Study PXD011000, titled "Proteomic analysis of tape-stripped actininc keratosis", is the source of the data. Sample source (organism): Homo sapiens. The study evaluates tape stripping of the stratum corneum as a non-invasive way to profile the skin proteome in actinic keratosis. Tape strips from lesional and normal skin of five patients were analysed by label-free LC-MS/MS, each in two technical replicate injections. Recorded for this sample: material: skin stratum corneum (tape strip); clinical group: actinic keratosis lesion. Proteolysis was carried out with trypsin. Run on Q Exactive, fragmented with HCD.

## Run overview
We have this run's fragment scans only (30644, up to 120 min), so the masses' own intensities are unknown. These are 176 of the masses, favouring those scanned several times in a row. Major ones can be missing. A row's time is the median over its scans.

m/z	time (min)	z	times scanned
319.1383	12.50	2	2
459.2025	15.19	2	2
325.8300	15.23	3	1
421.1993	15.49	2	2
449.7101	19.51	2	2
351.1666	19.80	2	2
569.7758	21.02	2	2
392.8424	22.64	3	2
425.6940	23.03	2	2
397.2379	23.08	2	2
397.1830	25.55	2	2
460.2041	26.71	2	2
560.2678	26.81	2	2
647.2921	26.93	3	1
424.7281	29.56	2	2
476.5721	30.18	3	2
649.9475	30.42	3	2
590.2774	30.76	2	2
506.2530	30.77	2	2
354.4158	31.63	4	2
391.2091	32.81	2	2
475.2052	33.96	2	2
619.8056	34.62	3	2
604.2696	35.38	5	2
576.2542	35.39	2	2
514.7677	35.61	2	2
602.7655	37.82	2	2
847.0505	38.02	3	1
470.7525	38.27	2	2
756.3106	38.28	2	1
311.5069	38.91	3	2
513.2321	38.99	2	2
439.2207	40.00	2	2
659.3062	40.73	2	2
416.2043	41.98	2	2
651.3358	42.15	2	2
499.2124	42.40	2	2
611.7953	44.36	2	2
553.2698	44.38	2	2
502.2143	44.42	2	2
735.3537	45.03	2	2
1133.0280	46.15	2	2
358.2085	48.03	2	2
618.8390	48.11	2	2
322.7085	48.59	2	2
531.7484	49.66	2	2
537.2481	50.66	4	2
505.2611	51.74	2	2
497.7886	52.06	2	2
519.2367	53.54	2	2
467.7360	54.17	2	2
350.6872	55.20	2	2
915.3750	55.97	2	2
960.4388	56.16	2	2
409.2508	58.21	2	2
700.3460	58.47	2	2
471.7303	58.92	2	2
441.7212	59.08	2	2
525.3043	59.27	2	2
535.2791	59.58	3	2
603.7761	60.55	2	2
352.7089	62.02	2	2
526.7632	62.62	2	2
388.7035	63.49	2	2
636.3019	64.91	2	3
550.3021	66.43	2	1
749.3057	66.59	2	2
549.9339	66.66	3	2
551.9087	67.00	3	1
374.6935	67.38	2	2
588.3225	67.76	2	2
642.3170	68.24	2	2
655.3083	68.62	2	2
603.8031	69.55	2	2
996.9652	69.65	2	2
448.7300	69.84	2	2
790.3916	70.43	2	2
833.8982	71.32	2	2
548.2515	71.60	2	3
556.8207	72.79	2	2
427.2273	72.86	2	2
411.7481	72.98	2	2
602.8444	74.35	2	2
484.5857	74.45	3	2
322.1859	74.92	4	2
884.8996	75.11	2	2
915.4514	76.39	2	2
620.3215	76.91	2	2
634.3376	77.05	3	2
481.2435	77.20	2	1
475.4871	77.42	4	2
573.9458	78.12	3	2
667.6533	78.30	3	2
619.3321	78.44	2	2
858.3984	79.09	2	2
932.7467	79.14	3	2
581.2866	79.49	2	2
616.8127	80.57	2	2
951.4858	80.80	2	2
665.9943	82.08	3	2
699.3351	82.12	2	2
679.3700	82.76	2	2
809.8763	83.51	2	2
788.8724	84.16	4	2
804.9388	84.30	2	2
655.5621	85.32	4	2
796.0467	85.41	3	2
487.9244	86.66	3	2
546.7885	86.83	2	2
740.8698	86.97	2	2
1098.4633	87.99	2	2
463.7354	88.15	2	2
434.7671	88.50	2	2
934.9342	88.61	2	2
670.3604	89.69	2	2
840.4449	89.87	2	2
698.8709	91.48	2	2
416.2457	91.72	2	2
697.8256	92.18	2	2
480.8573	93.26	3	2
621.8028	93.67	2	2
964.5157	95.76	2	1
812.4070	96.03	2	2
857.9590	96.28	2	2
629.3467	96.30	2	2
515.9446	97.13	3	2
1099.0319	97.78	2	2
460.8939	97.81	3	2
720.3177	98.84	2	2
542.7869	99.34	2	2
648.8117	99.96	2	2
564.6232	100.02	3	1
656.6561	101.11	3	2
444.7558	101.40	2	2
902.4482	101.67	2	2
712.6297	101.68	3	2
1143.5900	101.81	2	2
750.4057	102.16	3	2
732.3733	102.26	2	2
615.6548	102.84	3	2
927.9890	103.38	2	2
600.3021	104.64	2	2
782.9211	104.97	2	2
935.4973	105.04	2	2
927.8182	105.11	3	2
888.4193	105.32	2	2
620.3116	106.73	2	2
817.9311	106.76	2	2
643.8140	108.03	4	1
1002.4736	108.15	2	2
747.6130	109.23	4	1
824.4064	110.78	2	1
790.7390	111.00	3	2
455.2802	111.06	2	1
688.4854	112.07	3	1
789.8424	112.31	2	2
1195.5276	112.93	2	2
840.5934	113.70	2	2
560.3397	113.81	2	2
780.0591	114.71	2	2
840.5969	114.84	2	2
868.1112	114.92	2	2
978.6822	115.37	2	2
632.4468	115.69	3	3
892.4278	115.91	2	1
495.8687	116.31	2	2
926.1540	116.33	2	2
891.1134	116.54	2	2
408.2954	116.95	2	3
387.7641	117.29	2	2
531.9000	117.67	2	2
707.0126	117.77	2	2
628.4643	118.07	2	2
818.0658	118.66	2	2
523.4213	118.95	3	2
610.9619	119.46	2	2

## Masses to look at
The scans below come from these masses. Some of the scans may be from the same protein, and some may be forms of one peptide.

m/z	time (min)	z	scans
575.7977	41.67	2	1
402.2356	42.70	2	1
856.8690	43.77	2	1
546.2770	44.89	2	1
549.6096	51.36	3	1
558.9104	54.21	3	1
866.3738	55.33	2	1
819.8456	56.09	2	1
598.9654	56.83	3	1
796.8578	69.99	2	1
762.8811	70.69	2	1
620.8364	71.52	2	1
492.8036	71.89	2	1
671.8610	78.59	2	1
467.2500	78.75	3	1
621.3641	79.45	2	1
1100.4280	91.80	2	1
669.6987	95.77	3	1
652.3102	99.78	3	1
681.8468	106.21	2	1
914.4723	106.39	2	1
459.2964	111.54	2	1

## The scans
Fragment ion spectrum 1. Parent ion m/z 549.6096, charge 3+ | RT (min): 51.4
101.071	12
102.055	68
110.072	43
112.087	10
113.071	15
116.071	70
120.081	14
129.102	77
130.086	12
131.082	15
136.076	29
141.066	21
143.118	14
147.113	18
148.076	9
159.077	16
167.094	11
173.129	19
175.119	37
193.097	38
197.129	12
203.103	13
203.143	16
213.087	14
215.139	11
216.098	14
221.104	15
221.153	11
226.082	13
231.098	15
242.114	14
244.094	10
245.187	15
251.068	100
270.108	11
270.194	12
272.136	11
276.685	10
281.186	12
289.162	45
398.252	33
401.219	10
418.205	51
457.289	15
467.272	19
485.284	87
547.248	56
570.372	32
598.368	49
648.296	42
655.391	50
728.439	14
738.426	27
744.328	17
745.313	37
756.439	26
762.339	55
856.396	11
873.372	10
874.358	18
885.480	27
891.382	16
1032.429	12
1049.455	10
Candidates, best first:
  RLQSIGTENTEENR [0.99]
Fragment annotation:
175.119  y1 +R
289.162  y2 +N
418.205  y3 +E
547.248  y4 +E
648.296  y5 +T
762.339  y6 +N
891.382  y7 +E
1049.455  y9 +GT
270.194  b2 +RL
398.252  b3 +Q
485.284  b4 +S
598.368  b5 +I
655.391  b6 +G
756.439  b7 +T
885.480  b8 +E
272.136  y2-NH3
744.328  y6-H2O
745.313  y6-NH3
873.372  y7-H2O
874.358  y7-NH3
1032.429  y9-NH3
467.272  b4-H2O
738.426  b7-H2O
457.289  a4
570.372  a5
728.439  a7
131.082  int. GT-CO
141.066  int. GT-H2O
159.077  int. GT
203.103  int. TE-CO
213.087  int. TE-H2O
216.098  int. QS
226.082  int. EN-H2O
231.098  int. TE
244.094  int. EN
101.071  immonium Q
102.055  immonium E
112.087  immonium R-NH3

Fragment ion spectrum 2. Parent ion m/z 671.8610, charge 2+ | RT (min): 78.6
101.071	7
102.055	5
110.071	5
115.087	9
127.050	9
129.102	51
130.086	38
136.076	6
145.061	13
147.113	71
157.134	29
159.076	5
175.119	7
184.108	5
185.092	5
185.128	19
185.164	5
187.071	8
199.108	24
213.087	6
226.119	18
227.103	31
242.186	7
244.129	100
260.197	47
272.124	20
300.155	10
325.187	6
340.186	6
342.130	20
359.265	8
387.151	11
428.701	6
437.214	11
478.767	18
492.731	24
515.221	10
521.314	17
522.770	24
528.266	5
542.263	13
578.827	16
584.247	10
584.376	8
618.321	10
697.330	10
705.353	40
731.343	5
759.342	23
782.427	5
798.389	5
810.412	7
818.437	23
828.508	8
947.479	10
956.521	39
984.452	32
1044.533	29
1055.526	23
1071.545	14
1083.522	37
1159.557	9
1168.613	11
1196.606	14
Candidates, best first:
  ADDGRPFPQVIK [0.99]
Fragment annotation:
147.113  y1 +K
260.197  y2 +I
359.265  y3 +V
584.376  y5 +PQ
521.314  y9^2+
578.827  y10^2+ +D
187.071  b2 +AD
515.221  b5 +DGR
759.342  b7 +PF
428.701  b8^2+ +P
984.452  b9 +Q
492.731  b9^2+
1083.522  b10 +V
542.263  b10^2+
1196.606  b11 +I
129.102  y1-H2O
130.086  y1-NH3
242.186  y2-H2O
159.076  a2
731.343  a7
1055.526  a10
1168.613  a11
325.187  int. PQV
101.071  immonium Q
Likely interfering peptide: ALDPEISSGEGLR (2+), giving y1 175.119, b2 185.128, b3 300.155, y6 618.321, y7 705.353, y8 818.437, y9 947.479, y10 1044.533, y11 1159.557

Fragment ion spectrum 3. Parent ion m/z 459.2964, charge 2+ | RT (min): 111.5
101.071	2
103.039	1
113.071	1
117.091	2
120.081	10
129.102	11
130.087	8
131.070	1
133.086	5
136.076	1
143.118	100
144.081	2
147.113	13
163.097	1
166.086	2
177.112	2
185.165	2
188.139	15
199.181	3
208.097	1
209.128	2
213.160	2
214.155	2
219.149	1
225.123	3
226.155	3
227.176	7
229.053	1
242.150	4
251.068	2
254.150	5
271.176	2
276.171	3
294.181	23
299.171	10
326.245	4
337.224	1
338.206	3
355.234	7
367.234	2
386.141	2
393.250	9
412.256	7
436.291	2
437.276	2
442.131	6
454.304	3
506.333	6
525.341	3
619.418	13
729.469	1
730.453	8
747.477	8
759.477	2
Candidates, best first:
  [Carbamidomethyl]-IQLLVFK [0.90]
Fragment annotation:
147.113  y1 +K
294.181  y2 +F
393.250  y3 +V
506.333  y4 +L
619.418  y5 +L
747.477  y6 +Q
299.171  b2 +[Carbamidomethyl]-IQ
412.256  b3 +L
525.341  b4 +L
129.102  y1-H2O
130.087  y1-NH3
276.171  y2-H2O
730.453  y6-NH3
143.118  a1
271.176  a2
185.165  int. LV-CO
199.181  int. LL-CO
213.160  int. LV
214.155  int. QL-CO
227.176  int. LL
242.150  int. QL
326.245  int. LLV
355.234  int. QLL
454.304  int. QLLV
101.071  immonium Q
120.081  immonium F

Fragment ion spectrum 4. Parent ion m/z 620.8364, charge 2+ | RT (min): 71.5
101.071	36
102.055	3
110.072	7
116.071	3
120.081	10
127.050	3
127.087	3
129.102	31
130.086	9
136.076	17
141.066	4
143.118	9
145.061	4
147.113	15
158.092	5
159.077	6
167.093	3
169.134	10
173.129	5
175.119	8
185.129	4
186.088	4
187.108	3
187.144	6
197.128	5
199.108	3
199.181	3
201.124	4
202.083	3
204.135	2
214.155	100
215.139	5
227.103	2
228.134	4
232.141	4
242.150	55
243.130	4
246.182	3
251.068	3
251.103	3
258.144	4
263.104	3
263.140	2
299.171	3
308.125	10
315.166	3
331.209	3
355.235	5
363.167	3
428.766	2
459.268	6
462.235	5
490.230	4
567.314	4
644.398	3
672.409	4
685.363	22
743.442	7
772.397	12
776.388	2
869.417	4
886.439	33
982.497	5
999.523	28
Candidates, best first:
  [Carbamidomethyl]-ALINSPEGAVGR [0.70]
  another sequence or form [0.30]
Fragment annotation:
175.119  y1 +R
232.141  y2 +G
331.209  y3 +V
459.268  y5 +GA
685.363  y7 +PE
772.397  y8 +S
886.439  y9 +N
999.523  y10 +I
242.150  b2 +[Carbamidomethyl]-AL
355.235  b3 +I
158.092  y1-NH3
869.417  y9-NH3
982.497  y10-NH3
101.071  a1
214.155  a2
199.108  int. PE-CO
202.083  int. NS
227.103  int. PE
228.134  int. IN
315.166  int. INS
102.055  immonium E

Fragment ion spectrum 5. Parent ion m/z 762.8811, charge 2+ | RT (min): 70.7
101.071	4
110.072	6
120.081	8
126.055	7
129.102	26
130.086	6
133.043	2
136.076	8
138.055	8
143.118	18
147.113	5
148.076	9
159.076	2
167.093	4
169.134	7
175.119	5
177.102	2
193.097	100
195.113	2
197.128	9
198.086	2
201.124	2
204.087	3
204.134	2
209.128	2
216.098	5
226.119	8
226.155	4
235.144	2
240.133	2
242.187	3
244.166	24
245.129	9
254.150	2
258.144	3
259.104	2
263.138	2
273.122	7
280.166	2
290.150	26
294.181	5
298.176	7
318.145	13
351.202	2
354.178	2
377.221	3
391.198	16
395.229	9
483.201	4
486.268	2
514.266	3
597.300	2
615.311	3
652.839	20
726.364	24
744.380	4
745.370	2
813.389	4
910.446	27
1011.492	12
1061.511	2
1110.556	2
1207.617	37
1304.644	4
Candidates, best first:
  [Carbamidomethyl]-YPPVTPSPPC[Carbamidomethyl]QPK [0.85]
  another sequence or form [0.15]
Fragment annotation:
147.113  y1 +K
244.166  y2 +P
726.364  y6
813.389  y7 +S
910.446  y8 +P
1011.492  y9 +T
1110.556  y10 +V
1207.617  y11 +P
652.839  y12^2+ +P
318.145  b2 +[Carbamidomethyl]-YP
514.266  b4 +PV
615.311  b5 +T
129.102  y1-H2O
130.086  y1-NH3
226.155  y2-H2O
597.300  b5-H2O
193.097  a1
290.150  a2
486.268  a4
169.134  int. PV-CO
195.113  int. PP
197.128  int. PV
201.124  int. VT
226.119  int. QP
280.166  int. PVT-H2O
294.181  int. PPV
298.176  int. PVT
395.229  int. PPVT
483.201  int. PPC[Carbamidomethyl]Q
101.071  immonium Q
133.043  immonium C(cam)
136.076  immonium Y

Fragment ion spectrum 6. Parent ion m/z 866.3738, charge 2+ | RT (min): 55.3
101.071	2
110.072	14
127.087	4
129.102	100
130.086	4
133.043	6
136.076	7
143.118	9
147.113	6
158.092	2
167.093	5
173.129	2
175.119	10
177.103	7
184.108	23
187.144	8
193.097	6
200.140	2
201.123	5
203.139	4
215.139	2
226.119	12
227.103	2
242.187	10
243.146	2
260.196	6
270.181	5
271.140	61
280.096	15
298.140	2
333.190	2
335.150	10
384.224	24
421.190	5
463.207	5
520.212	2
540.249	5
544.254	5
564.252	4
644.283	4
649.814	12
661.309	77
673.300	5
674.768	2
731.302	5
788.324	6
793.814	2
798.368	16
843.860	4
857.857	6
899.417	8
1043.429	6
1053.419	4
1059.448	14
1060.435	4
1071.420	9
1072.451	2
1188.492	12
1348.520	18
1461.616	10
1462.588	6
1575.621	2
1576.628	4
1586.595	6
Candidates, best first:
  [Carbamidomethyl]-VNLC[Carbamidomethyl]EC[Carbamidomethyl]THPTQC[Carbamidomethyl]R [0.85]
  another sequence or form [0.15]
Fragment annotation:
175.119  y1 +R
335.150  y2 +C[Carbamidomethyl]
463.207  y3 +Q
564.252  y4 +T
661.309  y5 +P
798.368  y6 +H
899.417  y7 +T
1059.448  y8 +C[Carbamidomethyl]
1188.492  y9 +E
1348.520  y10 +C[Carbamidomethyl]
674.768  y10^2+
1461.616  y11 +L
731.302  y11^2+
788.324  y12^2+ +N
271.140  b2 +[Carbamidomethyl]-VN
384.224  b3 +L
544.254  b4 +C[Carbamidomethyl]
673.300  b5 +E
158.092  y1-NH3
644.283  y5-NH3
1053.419  b8-H2O
129.102  a1
243.146  a2
857.857  parent-NH3^2+
101.071  immonium Q
110.072  immonium H
133.043  immonium C(cam)

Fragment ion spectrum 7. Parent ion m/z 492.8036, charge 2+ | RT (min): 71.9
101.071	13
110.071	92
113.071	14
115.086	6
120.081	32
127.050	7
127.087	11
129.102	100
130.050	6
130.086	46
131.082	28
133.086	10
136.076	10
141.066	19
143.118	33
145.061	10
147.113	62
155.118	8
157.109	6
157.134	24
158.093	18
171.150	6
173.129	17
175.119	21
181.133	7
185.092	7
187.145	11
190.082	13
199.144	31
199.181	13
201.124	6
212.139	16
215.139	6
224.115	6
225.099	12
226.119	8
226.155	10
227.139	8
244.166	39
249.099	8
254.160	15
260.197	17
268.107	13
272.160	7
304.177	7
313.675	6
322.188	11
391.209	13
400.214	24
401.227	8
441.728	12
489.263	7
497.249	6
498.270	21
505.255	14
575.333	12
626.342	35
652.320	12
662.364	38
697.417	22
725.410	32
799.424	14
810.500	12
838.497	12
Relative to scan 2, this peptide measures about 358.11 Da lighter. The peaks in common include that scan's y1 and y2. Shifted by that mass, divided by the ion's charge: scan 2's b7 to 401.227 (b3 here), b9 to 626.342 (b5 here), b9^2+ to 313.675 (b5^2+ here), b10 to 725.410 (b6 here), b11 to 838.497 (b7 here).
Candidates, best first:
  RPFPQVIK [0.98]
Fragment annotation:
147.113  y1 +K
260.197  y2 +I
244.166  y4^2+ +QV
254.160  b2 +RP
401.227  b3 +F
626.342  b5 +PQ
313.675  b5^2+
725.410  b6 +V
838.497  b7 +I
129.102  y1-H2O
130.086  y1-NH3
697.417  a6
810.500  a7
101.071  immonium Q
120.081  immonium F

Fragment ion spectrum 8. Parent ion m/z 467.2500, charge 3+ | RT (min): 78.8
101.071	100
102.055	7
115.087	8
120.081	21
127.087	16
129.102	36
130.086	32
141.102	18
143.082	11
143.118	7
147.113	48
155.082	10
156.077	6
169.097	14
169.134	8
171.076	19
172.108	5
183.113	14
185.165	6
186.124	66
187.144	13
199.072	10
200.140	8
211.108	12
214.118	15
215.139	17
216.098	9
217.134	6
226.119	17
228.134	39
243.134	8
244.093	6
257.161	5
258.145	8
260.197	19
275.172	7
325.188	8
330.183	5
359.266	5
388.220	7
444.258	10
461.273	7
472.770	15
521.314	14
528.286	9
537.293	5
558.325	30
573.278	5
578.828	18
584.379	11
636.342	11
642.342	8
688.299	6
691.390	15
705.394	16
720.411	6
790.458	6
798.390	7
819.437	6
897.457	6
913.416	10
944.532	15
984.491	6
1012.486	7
Against scan 2, the neutral mass is about 57.02 Da heavier. Recurring here: that scan's y1, y2, y3, y5, y9^2+ and y10^2+. Shifted by that mass: that scan's b2 to 244.093.
Candidates, best first:
  [Carbamidomethyl]-ADDGRPFPQVIK [0.85]
  another sequence or form [0.15]
Fragment annotation:
147.113  y1 +K
260.197  y2 +I
359.266  y3 +V
584.379  y5 +PQ
521.314  y9^2+
578.828  y10^2+ +D
636.342  y11^2+ +D
244.093  b2 +[Carbamidomethyl]-AD
913.416  b8
129.102  y1-H2O
130.086  y1-NH3
101.071  a1
216.098  a2
325.188  int. PQV
120.081  immonium F

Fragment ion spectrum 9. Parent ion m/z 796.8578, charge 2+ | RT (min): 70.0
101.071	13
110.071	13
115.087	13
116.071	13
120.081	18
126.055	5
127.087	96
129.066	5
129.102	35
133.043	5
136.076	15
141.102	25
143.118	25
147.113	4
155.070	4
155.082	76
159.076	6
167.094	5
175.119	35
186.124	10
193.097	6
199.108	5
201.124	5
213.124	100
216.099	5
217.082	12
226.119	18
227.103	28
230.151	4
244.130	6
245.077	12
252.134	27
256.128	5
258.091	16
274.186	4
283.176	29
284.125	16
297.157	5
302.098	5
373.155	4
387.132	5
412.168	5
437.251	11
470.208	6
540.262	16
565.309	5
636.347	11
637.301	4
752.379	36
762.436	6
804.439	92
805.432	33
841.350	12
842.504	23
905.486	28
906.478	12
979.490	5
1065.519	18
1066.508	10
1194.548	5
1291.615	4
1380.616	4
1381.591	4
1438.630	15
Candidates, best first:
  DEGPEC[Carbamidomethyl]TPAAQYVR [0.99]
Fragment annotation:
175.119  y1 +R
274.186  y2 +V
437.251  y3 +Y
565.309  y4 +Q
636.347  y5 +A
804.439  y7 +PA
905.486  y8 +T
1065.519  y9 +C[Carbamidomethyl]
1194.548  y10 +E
1291.615  y11 +P
245.077  b2 +DE
302.098  b3 +G
637.301  y11-H2O^2+
217.082  a2
284.125  int. EGP
387.132  int. PEC[Carbamidomethyl]
101.071  immonium Q
133.043  immonium C(cam)
136.076  immonium Y

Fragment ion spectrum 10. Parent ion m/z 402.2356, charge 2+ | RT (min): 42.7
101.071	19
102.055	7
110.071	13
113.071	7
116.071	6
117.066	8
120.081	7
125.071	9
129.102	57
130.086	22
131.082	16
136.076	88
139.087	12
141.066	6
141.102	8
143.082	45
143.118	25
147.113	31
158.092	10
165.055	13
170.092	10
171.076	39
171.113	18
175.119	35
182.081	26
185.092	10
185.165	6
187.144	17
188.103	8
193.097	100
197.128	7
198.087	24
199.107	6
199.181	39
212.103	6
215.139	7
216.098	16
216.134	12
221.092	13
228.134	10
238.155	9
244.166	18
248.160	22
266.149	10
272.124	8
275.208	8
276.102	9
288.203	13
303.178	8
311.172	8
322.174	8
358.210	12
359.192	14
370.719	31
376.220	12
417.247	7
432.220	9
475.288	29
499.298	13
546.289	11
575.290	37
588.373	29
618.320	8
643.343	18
Candidates, best first:
  [Carbamidomethyl]-GTLVQTK [0.70]
  another sequence or form [0.30]
Fragment annotation:
147.113  y1 +K
248.160  y2 +T
376.220  y3 +Q
475.288  y4 +V
588.373  y5 +L
216.098  b2 +[Carbamidomethyl]-GT
129.102  y1-H2O
130.086  y1-NH3
358.210  y3-H2O
359.192  y3-NH3
198.087  b2-H2O
311.172  b3-H2O
188.103  a2
101.071  immonium Q

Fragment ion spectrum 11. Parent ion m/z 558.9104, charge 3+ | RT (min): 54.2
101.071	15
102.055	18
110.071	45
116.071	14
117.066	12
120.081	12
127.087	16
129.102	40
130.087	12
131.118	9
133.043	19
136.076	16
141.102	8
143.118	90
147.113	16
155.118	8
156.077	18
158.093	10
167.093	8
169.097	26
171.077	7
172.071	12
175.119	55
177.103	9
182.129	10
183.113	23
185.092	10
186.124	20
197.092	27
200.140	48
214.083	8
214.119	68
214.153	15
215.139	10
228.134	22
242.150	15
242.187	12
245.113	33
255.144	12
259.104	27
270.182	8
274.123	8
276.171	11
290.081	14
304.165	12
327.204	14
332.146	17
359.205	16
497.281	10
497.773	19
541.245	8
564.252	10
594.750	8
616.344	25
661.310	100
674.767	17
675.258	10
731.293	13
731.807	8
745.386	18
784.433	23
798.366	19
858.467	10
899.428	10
Compared with scan 6, this peptide measures about 57.02 Da lighter. Shared peaks include that scan's y1, y4, y5, y6, y7, y10^2+ and y11^2+. Shifted by that mass: scan 6's b2 to 214.119, b3 to 327.204.
Candidates, best first:
  VNLC[Carbamidomethyl]EC[Carbamidomethyl]THPTQC[Carbamidomethyl]R [0.99]
Fragment annotation:
175.119  y1 +R
564.252  y4 +TQC[Carbamidomethyl]
661.310  y5 +P
798.366  y6 +H
899.428  y7 +T
594.750  y9^2+ +EC[Carbamidomethyl]
674.767  y10^2+ +C[Carbamidomethyl]
731.293  y11^2+ +L
214.119  b2 +VN
327.204  b3 +L
158.093  y1-NH3
274.123  y4-NH3^2+
197.092  b2-NH3
186.124  a2
101.071  immonium Q
102.055  immonium E
110.071  immonium H
133.043  immonium C(cam)

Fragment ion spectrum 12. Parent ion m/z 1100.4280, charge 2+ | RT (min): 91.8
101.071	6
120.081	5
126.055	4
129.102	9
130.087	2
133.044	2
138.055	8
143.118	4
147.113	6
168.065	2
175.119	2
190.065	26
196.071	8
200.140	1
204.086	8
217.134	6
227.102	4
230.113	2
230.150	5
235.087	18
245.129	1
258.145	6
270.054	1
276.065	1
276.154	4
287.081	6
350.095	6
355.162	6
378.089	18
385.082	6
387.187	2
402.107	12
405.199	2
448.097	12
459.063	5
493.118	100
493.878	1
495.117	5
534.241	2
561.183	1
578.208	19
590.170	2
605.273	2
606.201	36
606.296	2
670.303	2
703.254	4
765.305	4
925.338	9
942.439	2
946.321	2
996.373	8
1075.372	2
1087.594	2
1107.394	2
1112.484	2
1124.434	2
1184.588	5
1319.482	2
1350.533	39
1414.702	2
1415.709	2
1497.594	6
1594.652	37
Candidates, best first:
  [Carbamidomethyl]-C[Carbamidomethyl]C[Carbamidomethyl]DLPFPEQAC[Carbamidomethyl]C[Carbamidomethyl]AEEEK [0.90]
Fragment annotation:
147.113  y1 +K
276.154  y2 +E
405.199  y3 +E
534.241  y4 +E
605.273  y5 +A
765.305  y6 +C[Carbamidomethyl]
925.338  y7 +C[Carbamidomethyl]
996.373  y8 +A
1124.434  y9 +Q
1350.533  y11 +PE
1497.594  y12 +F
1594.652  y13 +P
378.089  b2 +[Carbamidomethyl]-C[Carbamidomethyl]C[Carbamidomethyl]
493.118  b3 +D
606.201  b4 +L
703.254  b5 +P
129.102  y1-H2O
130.087  y1-NH3
258.145  y2-H2O
387.187  y3-H2O
1107.394  y9-NH3
190.065  a1
350.095  a2
578.208  a4
217.134  int. PF-CO
227.102  int. PE
245.129  int. PF
276.065  int. C[Carbamidomethyl]D
355.162  int. PEQ
101.071  immonium Q
120.081  immonium F
133.044  immonium C(cam)

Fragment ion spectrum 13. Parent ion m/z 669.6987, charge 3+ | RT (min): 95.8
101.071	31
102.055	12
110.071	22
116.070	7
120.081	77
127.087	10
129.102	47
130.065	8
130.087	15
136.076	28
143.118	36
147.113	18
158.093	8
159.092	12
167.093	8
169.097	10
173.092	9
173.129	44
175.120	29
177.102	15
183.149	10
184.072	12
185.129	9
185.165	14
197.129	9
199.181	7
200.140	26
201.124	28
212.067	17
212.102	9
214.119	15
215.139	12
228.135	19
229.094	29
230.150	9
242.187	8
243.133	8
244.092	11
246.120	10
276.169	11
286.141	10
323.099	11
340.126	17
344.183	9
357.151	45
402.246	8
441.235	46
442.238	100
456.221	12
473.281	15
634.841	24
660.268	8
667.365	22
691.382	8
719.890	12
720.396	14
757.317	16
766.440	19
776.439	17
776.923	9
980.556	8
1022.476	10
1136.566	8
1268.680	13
Candidates, best first:
  NNQVLGIGSGSTIVH[Carbamidomethyl]AVQR [0.90]
Fragment annotation:
175.120  y1 +R
402.246  y3 +VQ
473.281  y4 +A
667.365  y5 +H[Carbamidomethyl]
766.440  y6 +V
980.556  y8 +TI
1268.680  y12
634.841  y12^2+
691.382  y13^2+ +I
719.890  y14^2+ +G
776.439  y15^2+ +L
229.094  b2 +NN
357.151  b3 +Q
456.221  b4 +V
158.093  y1-NH3
212.067  b2-NH3
340.126  b3-NH3
228.135  int. GIG
101.071  immonium Q
110.071  immonium H
720.396  y14^2+ isotope

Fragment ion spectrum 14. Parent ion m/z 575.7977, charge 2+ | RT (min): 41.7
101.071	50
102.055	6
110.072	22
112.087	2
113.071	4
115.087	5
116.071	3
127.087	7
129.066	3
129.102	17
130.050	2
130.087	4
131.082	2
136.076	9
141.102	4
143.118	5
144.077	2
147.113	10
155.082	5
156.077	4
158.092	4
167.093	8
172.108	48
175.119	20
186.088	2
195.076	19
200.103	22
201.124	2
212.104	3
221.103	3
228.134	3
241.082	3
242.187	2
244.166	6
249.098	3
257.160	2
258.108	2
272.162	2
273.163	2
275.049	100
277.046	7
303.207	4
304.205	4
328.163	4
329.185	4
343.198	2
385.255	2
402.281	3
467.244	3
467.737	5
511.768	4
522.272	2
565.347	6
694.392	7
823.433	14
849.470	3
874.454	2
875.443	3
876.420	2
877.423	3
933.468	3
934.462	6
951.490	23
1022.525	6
Candidates, best first:
  [Carbamidomethyl]-AAQEEYVKR [0.85]
  another sequence or form [0.15]
Fragment annotation:
175.119  y1 +R
402.281  y3 +VK
565.347  y4 +Y
694.392  y5 +E
823.433  y6 +E
951.490  y7 +Q
1022.525  y8 +A
511.768  y8^2+
129.066  b1 +[Carbamidomethyl]-A
200.103  b2 +A
328.163  b3 +Q
158.092  y1-NH3
385.255  y3-NH3
934.462  y7-NH3
467.244  y7-H2O^2+
467.737  y7-NH3^2+
101.071  a1
172.108  a2
258.108  int. QE
102.055  immonium E
112.087  immonium R-NH3
136.076  immonium Y

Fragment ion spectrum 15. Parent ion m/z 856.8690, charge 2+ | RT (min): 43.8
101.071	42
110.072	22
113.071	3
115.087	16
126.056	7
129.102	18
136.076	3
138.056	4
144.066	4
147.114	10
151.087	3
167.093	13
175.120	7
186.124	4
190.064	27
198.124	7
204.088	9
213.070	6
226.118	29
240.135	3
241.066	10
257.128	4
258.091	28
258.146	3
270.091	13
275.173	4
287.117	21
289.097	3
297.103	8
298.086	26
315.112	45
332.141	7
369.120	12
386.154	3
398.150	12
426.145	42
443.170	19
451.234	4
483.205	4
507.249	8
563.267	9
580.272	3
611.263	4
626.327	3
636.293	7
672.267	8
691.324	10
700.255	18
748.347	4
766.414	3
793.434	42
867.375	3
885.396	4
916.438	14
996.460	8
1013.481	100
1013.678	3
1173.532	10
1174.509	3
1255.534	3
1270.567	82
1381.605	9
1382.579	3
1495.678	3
Candidates, best first:
  [Carbamidomethyl]-C[Carbamidomethyl]PQPC[Carbamidomethyl]PPQQC[Carbamidomethyl]QQK [0.90]
Fragment annotation:
147.114  y1 +K
275.173  y2 +Q
563.267  y4 +C[Carbamidomethyl]Q
691.324  y5 +Q
916.438  y7 +PQ
1013.481  y8 +P
507.249  y8^2+
1173.532  y9 +C[Carbamidomethyl]
1270.567  y10 +P
1495.678  y12 +PQ
748.347  y12^2+
315.112  b2 +[Carbamidomethyl]-C[Carbamidomethyl]P
443.170  b3 +Q
700.255  b5 +PC[Carbamidomethyl]
129.102  y1-H2O
258.146  y2-NH3
996.460  y8-NH3
1381.605  y11-NH3
297.103  b2-H2O
426.145  b3-NH3
190.064  a1
287.117  a2
672.267  a5
198.124  int. PQ-CO
226.118  int. PQ
257.128  int. QQ
258.091  int. PC[Carbamidomethyl]
289.097  int. QC[Carbamidomethyl]
386.154  int. QPC[Carbamidomethyl]
451.234  int. PPQQ
483.205  int. PQPC[Carbamidomethyl]
611.263  int. PPQQC[Carbamidomethyl]
101.071  immonium Q

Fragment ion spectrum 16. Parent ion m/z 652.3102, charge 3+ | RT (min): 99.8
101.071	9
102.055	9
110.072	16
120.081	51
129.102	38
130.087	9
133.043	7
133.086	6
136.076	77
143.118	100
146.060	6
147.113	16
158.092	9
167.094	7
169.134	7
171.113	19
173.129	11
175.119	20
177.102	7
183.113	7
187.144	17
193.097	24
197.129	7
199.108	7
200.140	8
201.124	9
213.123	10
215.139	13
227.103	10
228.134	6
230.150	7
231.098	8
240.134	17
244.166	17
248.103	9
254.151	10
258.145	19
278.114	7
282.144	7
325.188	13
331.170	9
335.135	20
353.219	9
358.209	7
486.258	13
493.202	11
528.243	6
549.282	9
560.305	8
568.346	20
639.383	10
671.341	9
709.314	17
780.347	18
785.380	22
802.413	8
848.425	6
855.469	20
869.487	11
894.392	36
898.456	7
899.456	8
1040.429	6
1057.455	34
Candidates, best first:
  [Carbamidomethyl]-LSLDGQNIYNAC[Carbamidomethyl]C[Carbamidomethyl]TLR [0.90]
Fragment annotation:
175.119  y1 +R
549.282  y4 +C[Carbamidomethyl]TL
709.314  y5 +C[Carbamidomethyl]
780.347  y6 +A
894.392  y7 +N
1057.455  y8 +Y
171.113  b1 +[Carbamidomethyl]-L
258.145  b2 +S
486.258  b4 +LD
671.341  b6 +GQ
785.380  b7 +N
898.456  b8 +I
158.092  y1-NH3
1040.429  y8-NH3
240.134  b2-H2O
353.219  b3-H2O
143.118  a1
230.150  a2
173.129  int. SL-CO
183.113  int. SL-H2O
187.144  int. TL-CO
197.129  int. TL-H2O
200.140  int. NI-CO
201.124  int. SL
215.139  int. TL
228.134  int. NI
278.114  int. YN
101.071  immonium Q
133.043  immonium C(cam)
136.076  immonium Y

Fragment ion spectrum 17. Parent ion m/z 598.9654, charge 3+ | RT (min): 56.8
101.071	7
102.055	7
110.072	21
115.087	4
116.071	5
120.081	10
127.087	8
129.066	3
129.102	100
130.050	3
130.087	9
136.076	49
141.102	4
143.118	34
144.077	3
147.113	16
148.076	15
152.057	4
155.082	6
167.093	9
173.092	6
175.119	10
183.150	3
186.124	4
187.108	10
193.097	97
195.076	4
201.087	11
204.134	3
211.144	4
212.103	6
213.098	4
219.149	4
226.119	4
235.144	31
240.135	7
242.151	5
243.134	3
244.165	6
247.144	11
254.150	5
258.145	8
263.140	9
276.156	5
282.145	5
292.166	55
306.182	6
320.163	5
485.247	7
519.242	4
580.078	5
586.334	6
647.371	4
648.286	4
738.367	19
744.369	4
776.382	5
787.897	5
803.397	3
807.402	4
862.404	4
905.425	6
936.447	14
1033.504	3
Candidates, best first:
  [Carbamidomethyl]-YVAEIEKEKEENEK [0.70]
  another sequence or form [0.30]
Fragment annotation:
147.113  y1 +K
276.156  y2 +E
519.242  y4 +EN
648.286  y5 +E
776.382  y6 +K
905.425  y7 +E
738.367  y12^2+
787.897  y13^2+ +V
320.163  b2 +[Carbamidomethyl]-YV
129.102  y1-H2O
130.087  y1-NH3
258.145  y2-H2O
193.097  a1
292.166  a2
102.055  immonium E
136.076  immonium Y

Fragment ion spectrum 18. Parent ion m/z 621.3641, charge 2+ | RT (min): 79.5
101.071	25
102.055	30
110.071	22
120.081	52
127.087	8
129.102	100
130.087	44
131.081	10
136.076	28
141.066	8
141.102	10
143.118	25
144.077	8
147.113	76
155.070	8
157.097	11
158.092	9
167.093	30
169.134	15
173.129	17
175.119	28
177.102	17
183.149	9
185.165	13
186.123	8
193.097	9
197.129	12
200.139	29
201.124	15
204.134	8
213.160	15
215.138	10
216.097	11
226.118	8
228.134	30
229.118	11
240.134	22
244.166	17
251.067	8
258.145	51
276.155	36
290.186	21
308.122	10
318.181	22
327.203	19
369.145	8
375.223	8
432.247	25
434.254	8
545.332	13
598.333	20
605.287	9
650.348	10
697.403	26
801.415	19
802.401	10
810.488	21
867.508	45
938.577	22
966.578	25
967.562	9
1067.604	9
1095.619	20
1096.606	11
Candidates, best first:
  [Carbamidomethyl]-GRDIVVLGVEK [0.35]
  GRD[Carbamidomethyl]IVVLGVEK [0.10]
  another sequence or form [0.55]
Fragment annotation (top candidate):
147.113  y1 +K
276.155  y2 +E
375.223  y3 +V
432.247  y4 +G
545.332  y5 +L
598.333  b5
697.403  b6 +V
810.488  b7 +L
867.508  b8 +G
434.254  b8^2+
966.578  b9 +V
1095.619  b10 +E
129.102  y1-H2O
130.087  y1-NH3
258.145  y2-H2O
938.577  a9
102.055  immonium E

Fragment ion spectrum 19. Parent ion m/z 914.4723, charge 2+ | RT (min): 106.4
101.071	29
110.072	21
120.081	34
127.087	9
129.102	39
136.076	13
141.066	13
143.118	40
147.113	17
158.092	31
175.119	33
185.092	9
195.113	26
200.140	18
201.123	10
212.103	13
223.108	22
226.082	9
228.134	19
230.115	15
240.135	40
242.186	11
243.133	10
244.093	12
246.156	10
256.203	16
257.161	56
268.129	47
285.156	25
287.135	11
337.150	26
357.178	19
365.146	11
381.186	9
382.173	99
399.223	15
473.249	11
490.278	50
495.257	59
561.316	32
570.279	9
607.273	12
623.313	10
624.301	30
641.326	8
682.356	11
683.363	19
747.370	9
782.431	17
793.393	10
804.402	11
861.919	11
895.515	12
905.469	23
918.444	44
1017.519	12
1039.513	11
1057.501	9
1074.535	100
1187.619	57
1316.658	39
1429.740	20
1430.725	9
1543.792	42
Candidates, best first: unassigned

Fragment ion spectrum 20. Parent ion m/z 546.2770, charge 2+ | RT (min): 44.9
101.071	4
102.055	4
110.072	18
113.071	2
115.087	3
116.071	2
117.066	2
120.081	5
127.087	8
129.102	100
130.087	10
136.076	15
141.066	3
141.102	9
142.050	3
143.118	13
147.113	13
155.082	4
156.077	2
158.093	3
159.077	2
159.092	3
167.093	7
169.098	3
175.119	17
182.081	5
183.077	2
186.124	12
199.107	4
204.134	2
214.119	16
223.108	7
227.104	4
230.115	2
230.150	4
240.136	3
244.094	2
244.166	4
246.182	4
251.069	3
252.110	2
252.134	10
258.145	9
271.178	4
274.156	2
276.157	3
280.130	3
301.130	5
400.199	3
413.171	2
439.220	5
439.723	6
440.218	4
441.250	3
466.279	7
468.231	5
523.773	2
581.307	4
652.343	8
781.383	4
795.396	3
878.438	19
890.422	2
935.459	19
Candidates, best first:
  [Carbamidomethyl]-VGPEADKYR [0.85]
  another sequence or form [0.15]
Fragment annotation:
175.119  y1 +R
466.279  y3 +KY
581.307  y4 +D
652.343  y5 +A
781.383  y6 +E
878.438  y7 +P
439.723  y7^2+
935.459  y8 +G
468.231  y8^2+
214.119  b2 +[Carbamidomethyl]-VG
440.218  b4 +PE
158.093  y1-NH3
129.102  a1
186.124  a2
127.087  int. GP-CO
155.082  int. GP
199.107  int. PE-CO
227.104  int. PE
102.055  immonium E
136.076  immonium Y

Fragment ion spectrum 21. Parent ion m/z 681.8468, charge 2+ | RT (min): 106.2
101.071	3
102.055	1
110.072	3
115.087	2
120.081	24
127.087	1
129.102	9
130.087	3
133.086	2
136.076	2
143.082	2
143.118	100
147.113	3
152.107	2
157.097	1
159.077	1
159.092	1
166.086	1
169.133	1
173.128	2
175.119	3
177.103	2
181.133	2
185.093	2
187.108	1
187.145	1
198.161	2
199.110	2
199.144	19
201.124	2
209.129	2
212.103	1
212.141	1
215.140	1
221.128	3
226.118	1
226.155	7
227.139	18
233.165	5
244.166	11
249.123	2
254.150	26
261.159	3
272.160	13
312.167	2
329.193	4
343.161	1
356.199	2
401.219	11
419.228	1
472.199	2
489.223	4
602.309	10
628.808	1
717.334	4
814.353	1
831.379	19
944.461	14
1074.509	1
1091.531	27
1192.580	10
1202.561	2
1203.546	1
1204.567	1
Candidates, best first:
  [Carbamidomethyl]-LTFINDLC[Carbamidomethyl]GPR [0.85]
  another sequence or form [0.15]
Fragment annotation:
175.119  y1 +R
329.193  y3 +GP
489.223  y4 +C[Carbamidomethyl]
602.309  y5 +L
717.334  y6 +D
831.379  y7 +N
944.461  y8 +I
1192.580  y10 +TF
272.160  b2 +[Carbamidomethyl]-LT
419.228  b3 +F
1091.531  b9
312.167  y3-NH3
472.199  y4-NH3
814.353  y7-NH3
254.150  b2-H2O
401.219  b3-H2O
143.118  a1
244.166  a2
221.128  int. TF-CO
233.165  int. FI-CO
249.123  int. TF
261.159  int. FI
343.161  int. IND
120.081  immonium F

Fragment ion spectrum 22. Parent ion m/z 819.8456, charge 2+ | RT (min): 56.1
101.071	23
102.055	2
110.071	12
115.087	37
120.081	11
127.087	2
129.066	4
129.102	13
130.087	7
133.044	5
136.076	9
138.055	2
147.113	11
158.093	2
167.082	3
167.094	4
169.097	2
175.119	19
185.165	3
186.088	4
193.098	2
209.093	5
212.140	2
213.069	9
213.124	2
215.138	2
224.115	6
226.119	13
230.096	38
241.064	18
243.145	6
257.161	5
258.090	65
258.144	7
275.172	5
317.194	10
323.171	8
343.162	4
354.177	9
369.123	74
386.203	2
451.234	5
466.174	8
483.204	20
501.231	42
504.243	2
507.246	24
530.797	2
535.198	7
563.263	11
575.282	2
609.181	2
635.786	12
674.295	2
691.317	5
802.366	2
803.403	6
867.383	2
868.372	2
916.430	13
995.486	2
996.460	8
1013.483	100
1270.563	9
Compared with scan 15, the neutral mass is about 74.05 Da lighter. Shared peaks include scan 15's y1, y2, y4, y5, y7, y8, y8^2+ and y10. Moved by the same mass: that scan's b3 to 369.123.
Candidates, best first:
  C[Carbamidomethyl]PQ[Ammonia-loss]PC[Carbamidomethyl]PPQQC[Carbamidomethyl]QQK [0.75]
  another sequence or form [0.25]
Fragment annotation:
147.113  y1 +K
275.172  y2 +Q
563.263  y4 +C[Carbamidomethyl]Q
691.317  y5 +Q
916.430  y7 +PQ
1013.483  y8 +P
507.246  y8^2+
1270.563  y10 +PC[Carbamidomethyl]
635.786  y10^2+
258.090  b2 +C[Carbamidomethyl]P
369.123  b3 +Q[Ammonia-loss]
466.174  b4 +P
129.102  y1-H2O
130.087  y1-NH3
257.161  y2-H2O
258.144  y2-NH3
386.203  y3-NH3
674.295  y5-NH3
996.460  y8-NH3
609.181  b5-NH3
133.044  a1
230.096  a2
209.093  int. PQ[Ammonia-loss]
226.119  int. PQ
323.171  int. PPQ
354.177  int. PQQ
483.204  int. C[Carbamidomethyl]PPQ
101.071  immonium Q

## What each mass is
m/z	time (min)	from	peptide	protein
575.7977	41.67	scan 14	[Carbamidomethyl]-AAQEEYVKR	ALDOA
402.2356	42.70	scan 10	[Carbamidomethyl]-GTLVQTK (uncertain)	H1-4 (or a close relative), if the peptide is right
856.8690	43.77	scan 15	[Carbamidomethyl]-C[Carbamidomethyl]PQPC[Carbamidomethyl]PPQQC[Carbamidomethyl]QQK	SPRR2B (or a close relative)
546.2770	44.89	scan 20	[Carbamidomethyl]-VGPEADKYR	FGG
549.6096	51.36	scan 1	RLQSIGTENTEENR	ALDOA
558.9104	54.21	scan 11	VNLC[Carbamidomethyl]EC[Carbamidomethyl]THPTQC[Carbamidomethyl]R	DSC3
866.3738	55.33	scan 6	[Carbamidomethyl]-VNLC[Carbamidomethyl]EC[Carbamidomethyl]THPTQC[Carbamidomethyl]R	DSC3
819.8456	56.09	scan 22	C[Carbamidomethyl]PQ[Ammonia-loss]PC[Carbamidomethyl]PPQQC[Carbamidomethyl]QQK (uncertain)	SPRR2B (or a close relative), if the peptide is right
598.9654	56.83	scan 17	[Carbamidomethyl]-YVAEIEKEKEENEK (uncertain)	PSMA7, if the peptide is right
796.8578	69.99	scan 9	DEGPEC[Carbamidomethyl]TPAAQYVR	DSC3
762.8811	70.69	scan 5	[Carbamidomethyl]-YPPVTPSPPC[Carbamidomethyl]QPK	SPRR2B (or a close relative)
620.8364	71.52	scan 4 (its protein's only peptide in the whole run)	[Carbamidomethyl]-ALINSPEGAVGR (uncertain)	DNASE2, if the peptide is right (rests on one peptide)
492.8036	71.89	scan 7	RPFPQVIK	ALDOA
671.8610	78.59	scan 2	ADDGRPFPQVIK	ALDOA
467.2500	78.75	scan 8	[Carbamidomethyl]-ADDGRPFPQVIK	ALDOA
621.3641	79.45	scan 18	[Carbamidomethyl]-GRDIVVLGVEK (only a guess)	PSMA7, if the peptide is right
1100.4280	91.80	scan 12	[Carbamidomethyl]-C[Carbamidomethyl]C[Carbamidomethyl]DLPFPEQAC[Carbamidomethyl]C[Carbamidomethyl]AEEEK	ECM1
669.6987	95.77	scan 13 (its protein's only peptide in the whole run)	NNQVLGIGSGSTIVH[Carbamidomethyl]AVQR	RPIA (rests on one peptide)
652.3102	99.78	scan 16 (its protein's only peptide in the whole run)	[Carbamidomethyl]-LSLDGQNIYNAC[Carbamidomethyl]C[Carbamidomethyl]TLR	PTBP1 (rests on one peptide)
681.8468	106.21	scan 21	[Carbamidomethyl]-LTFINDLC[Carbamidomethyl]GPR	ECM1
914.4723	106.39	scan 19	not assigned	-
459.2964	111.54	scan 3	[Carbamidomethyl]-IQLLVFK	EIF3L

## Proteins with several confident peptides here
- Scans 1, 2, 7, 8 and 14: 4 peptides of Fructose-bisphosphate aldolase A (ALDOA, P04075). These scans cover residues 43-56, 88-99 and 323-331 of its 364 residues.
- Scans 5 and 15: 2 peptides of Small proline-rich protein 2B (SPRR2B, P35325). These scans cover residues 41-66 of its 72 residues. Each could also come from a close relative. Scan 22 may belong here too.
- Scans 6, 9 and 11: 2 peptides of Desmocollin-3 (DSC3, Q14574). These scans cover residues 466-479 and 666-678 of its 896 residues.
- Scans 12 and 21: 2 peptides of Extracellular matrix protein 1 (ECM1, Q16610). These scans cover residues 449-476 of its 540 residues.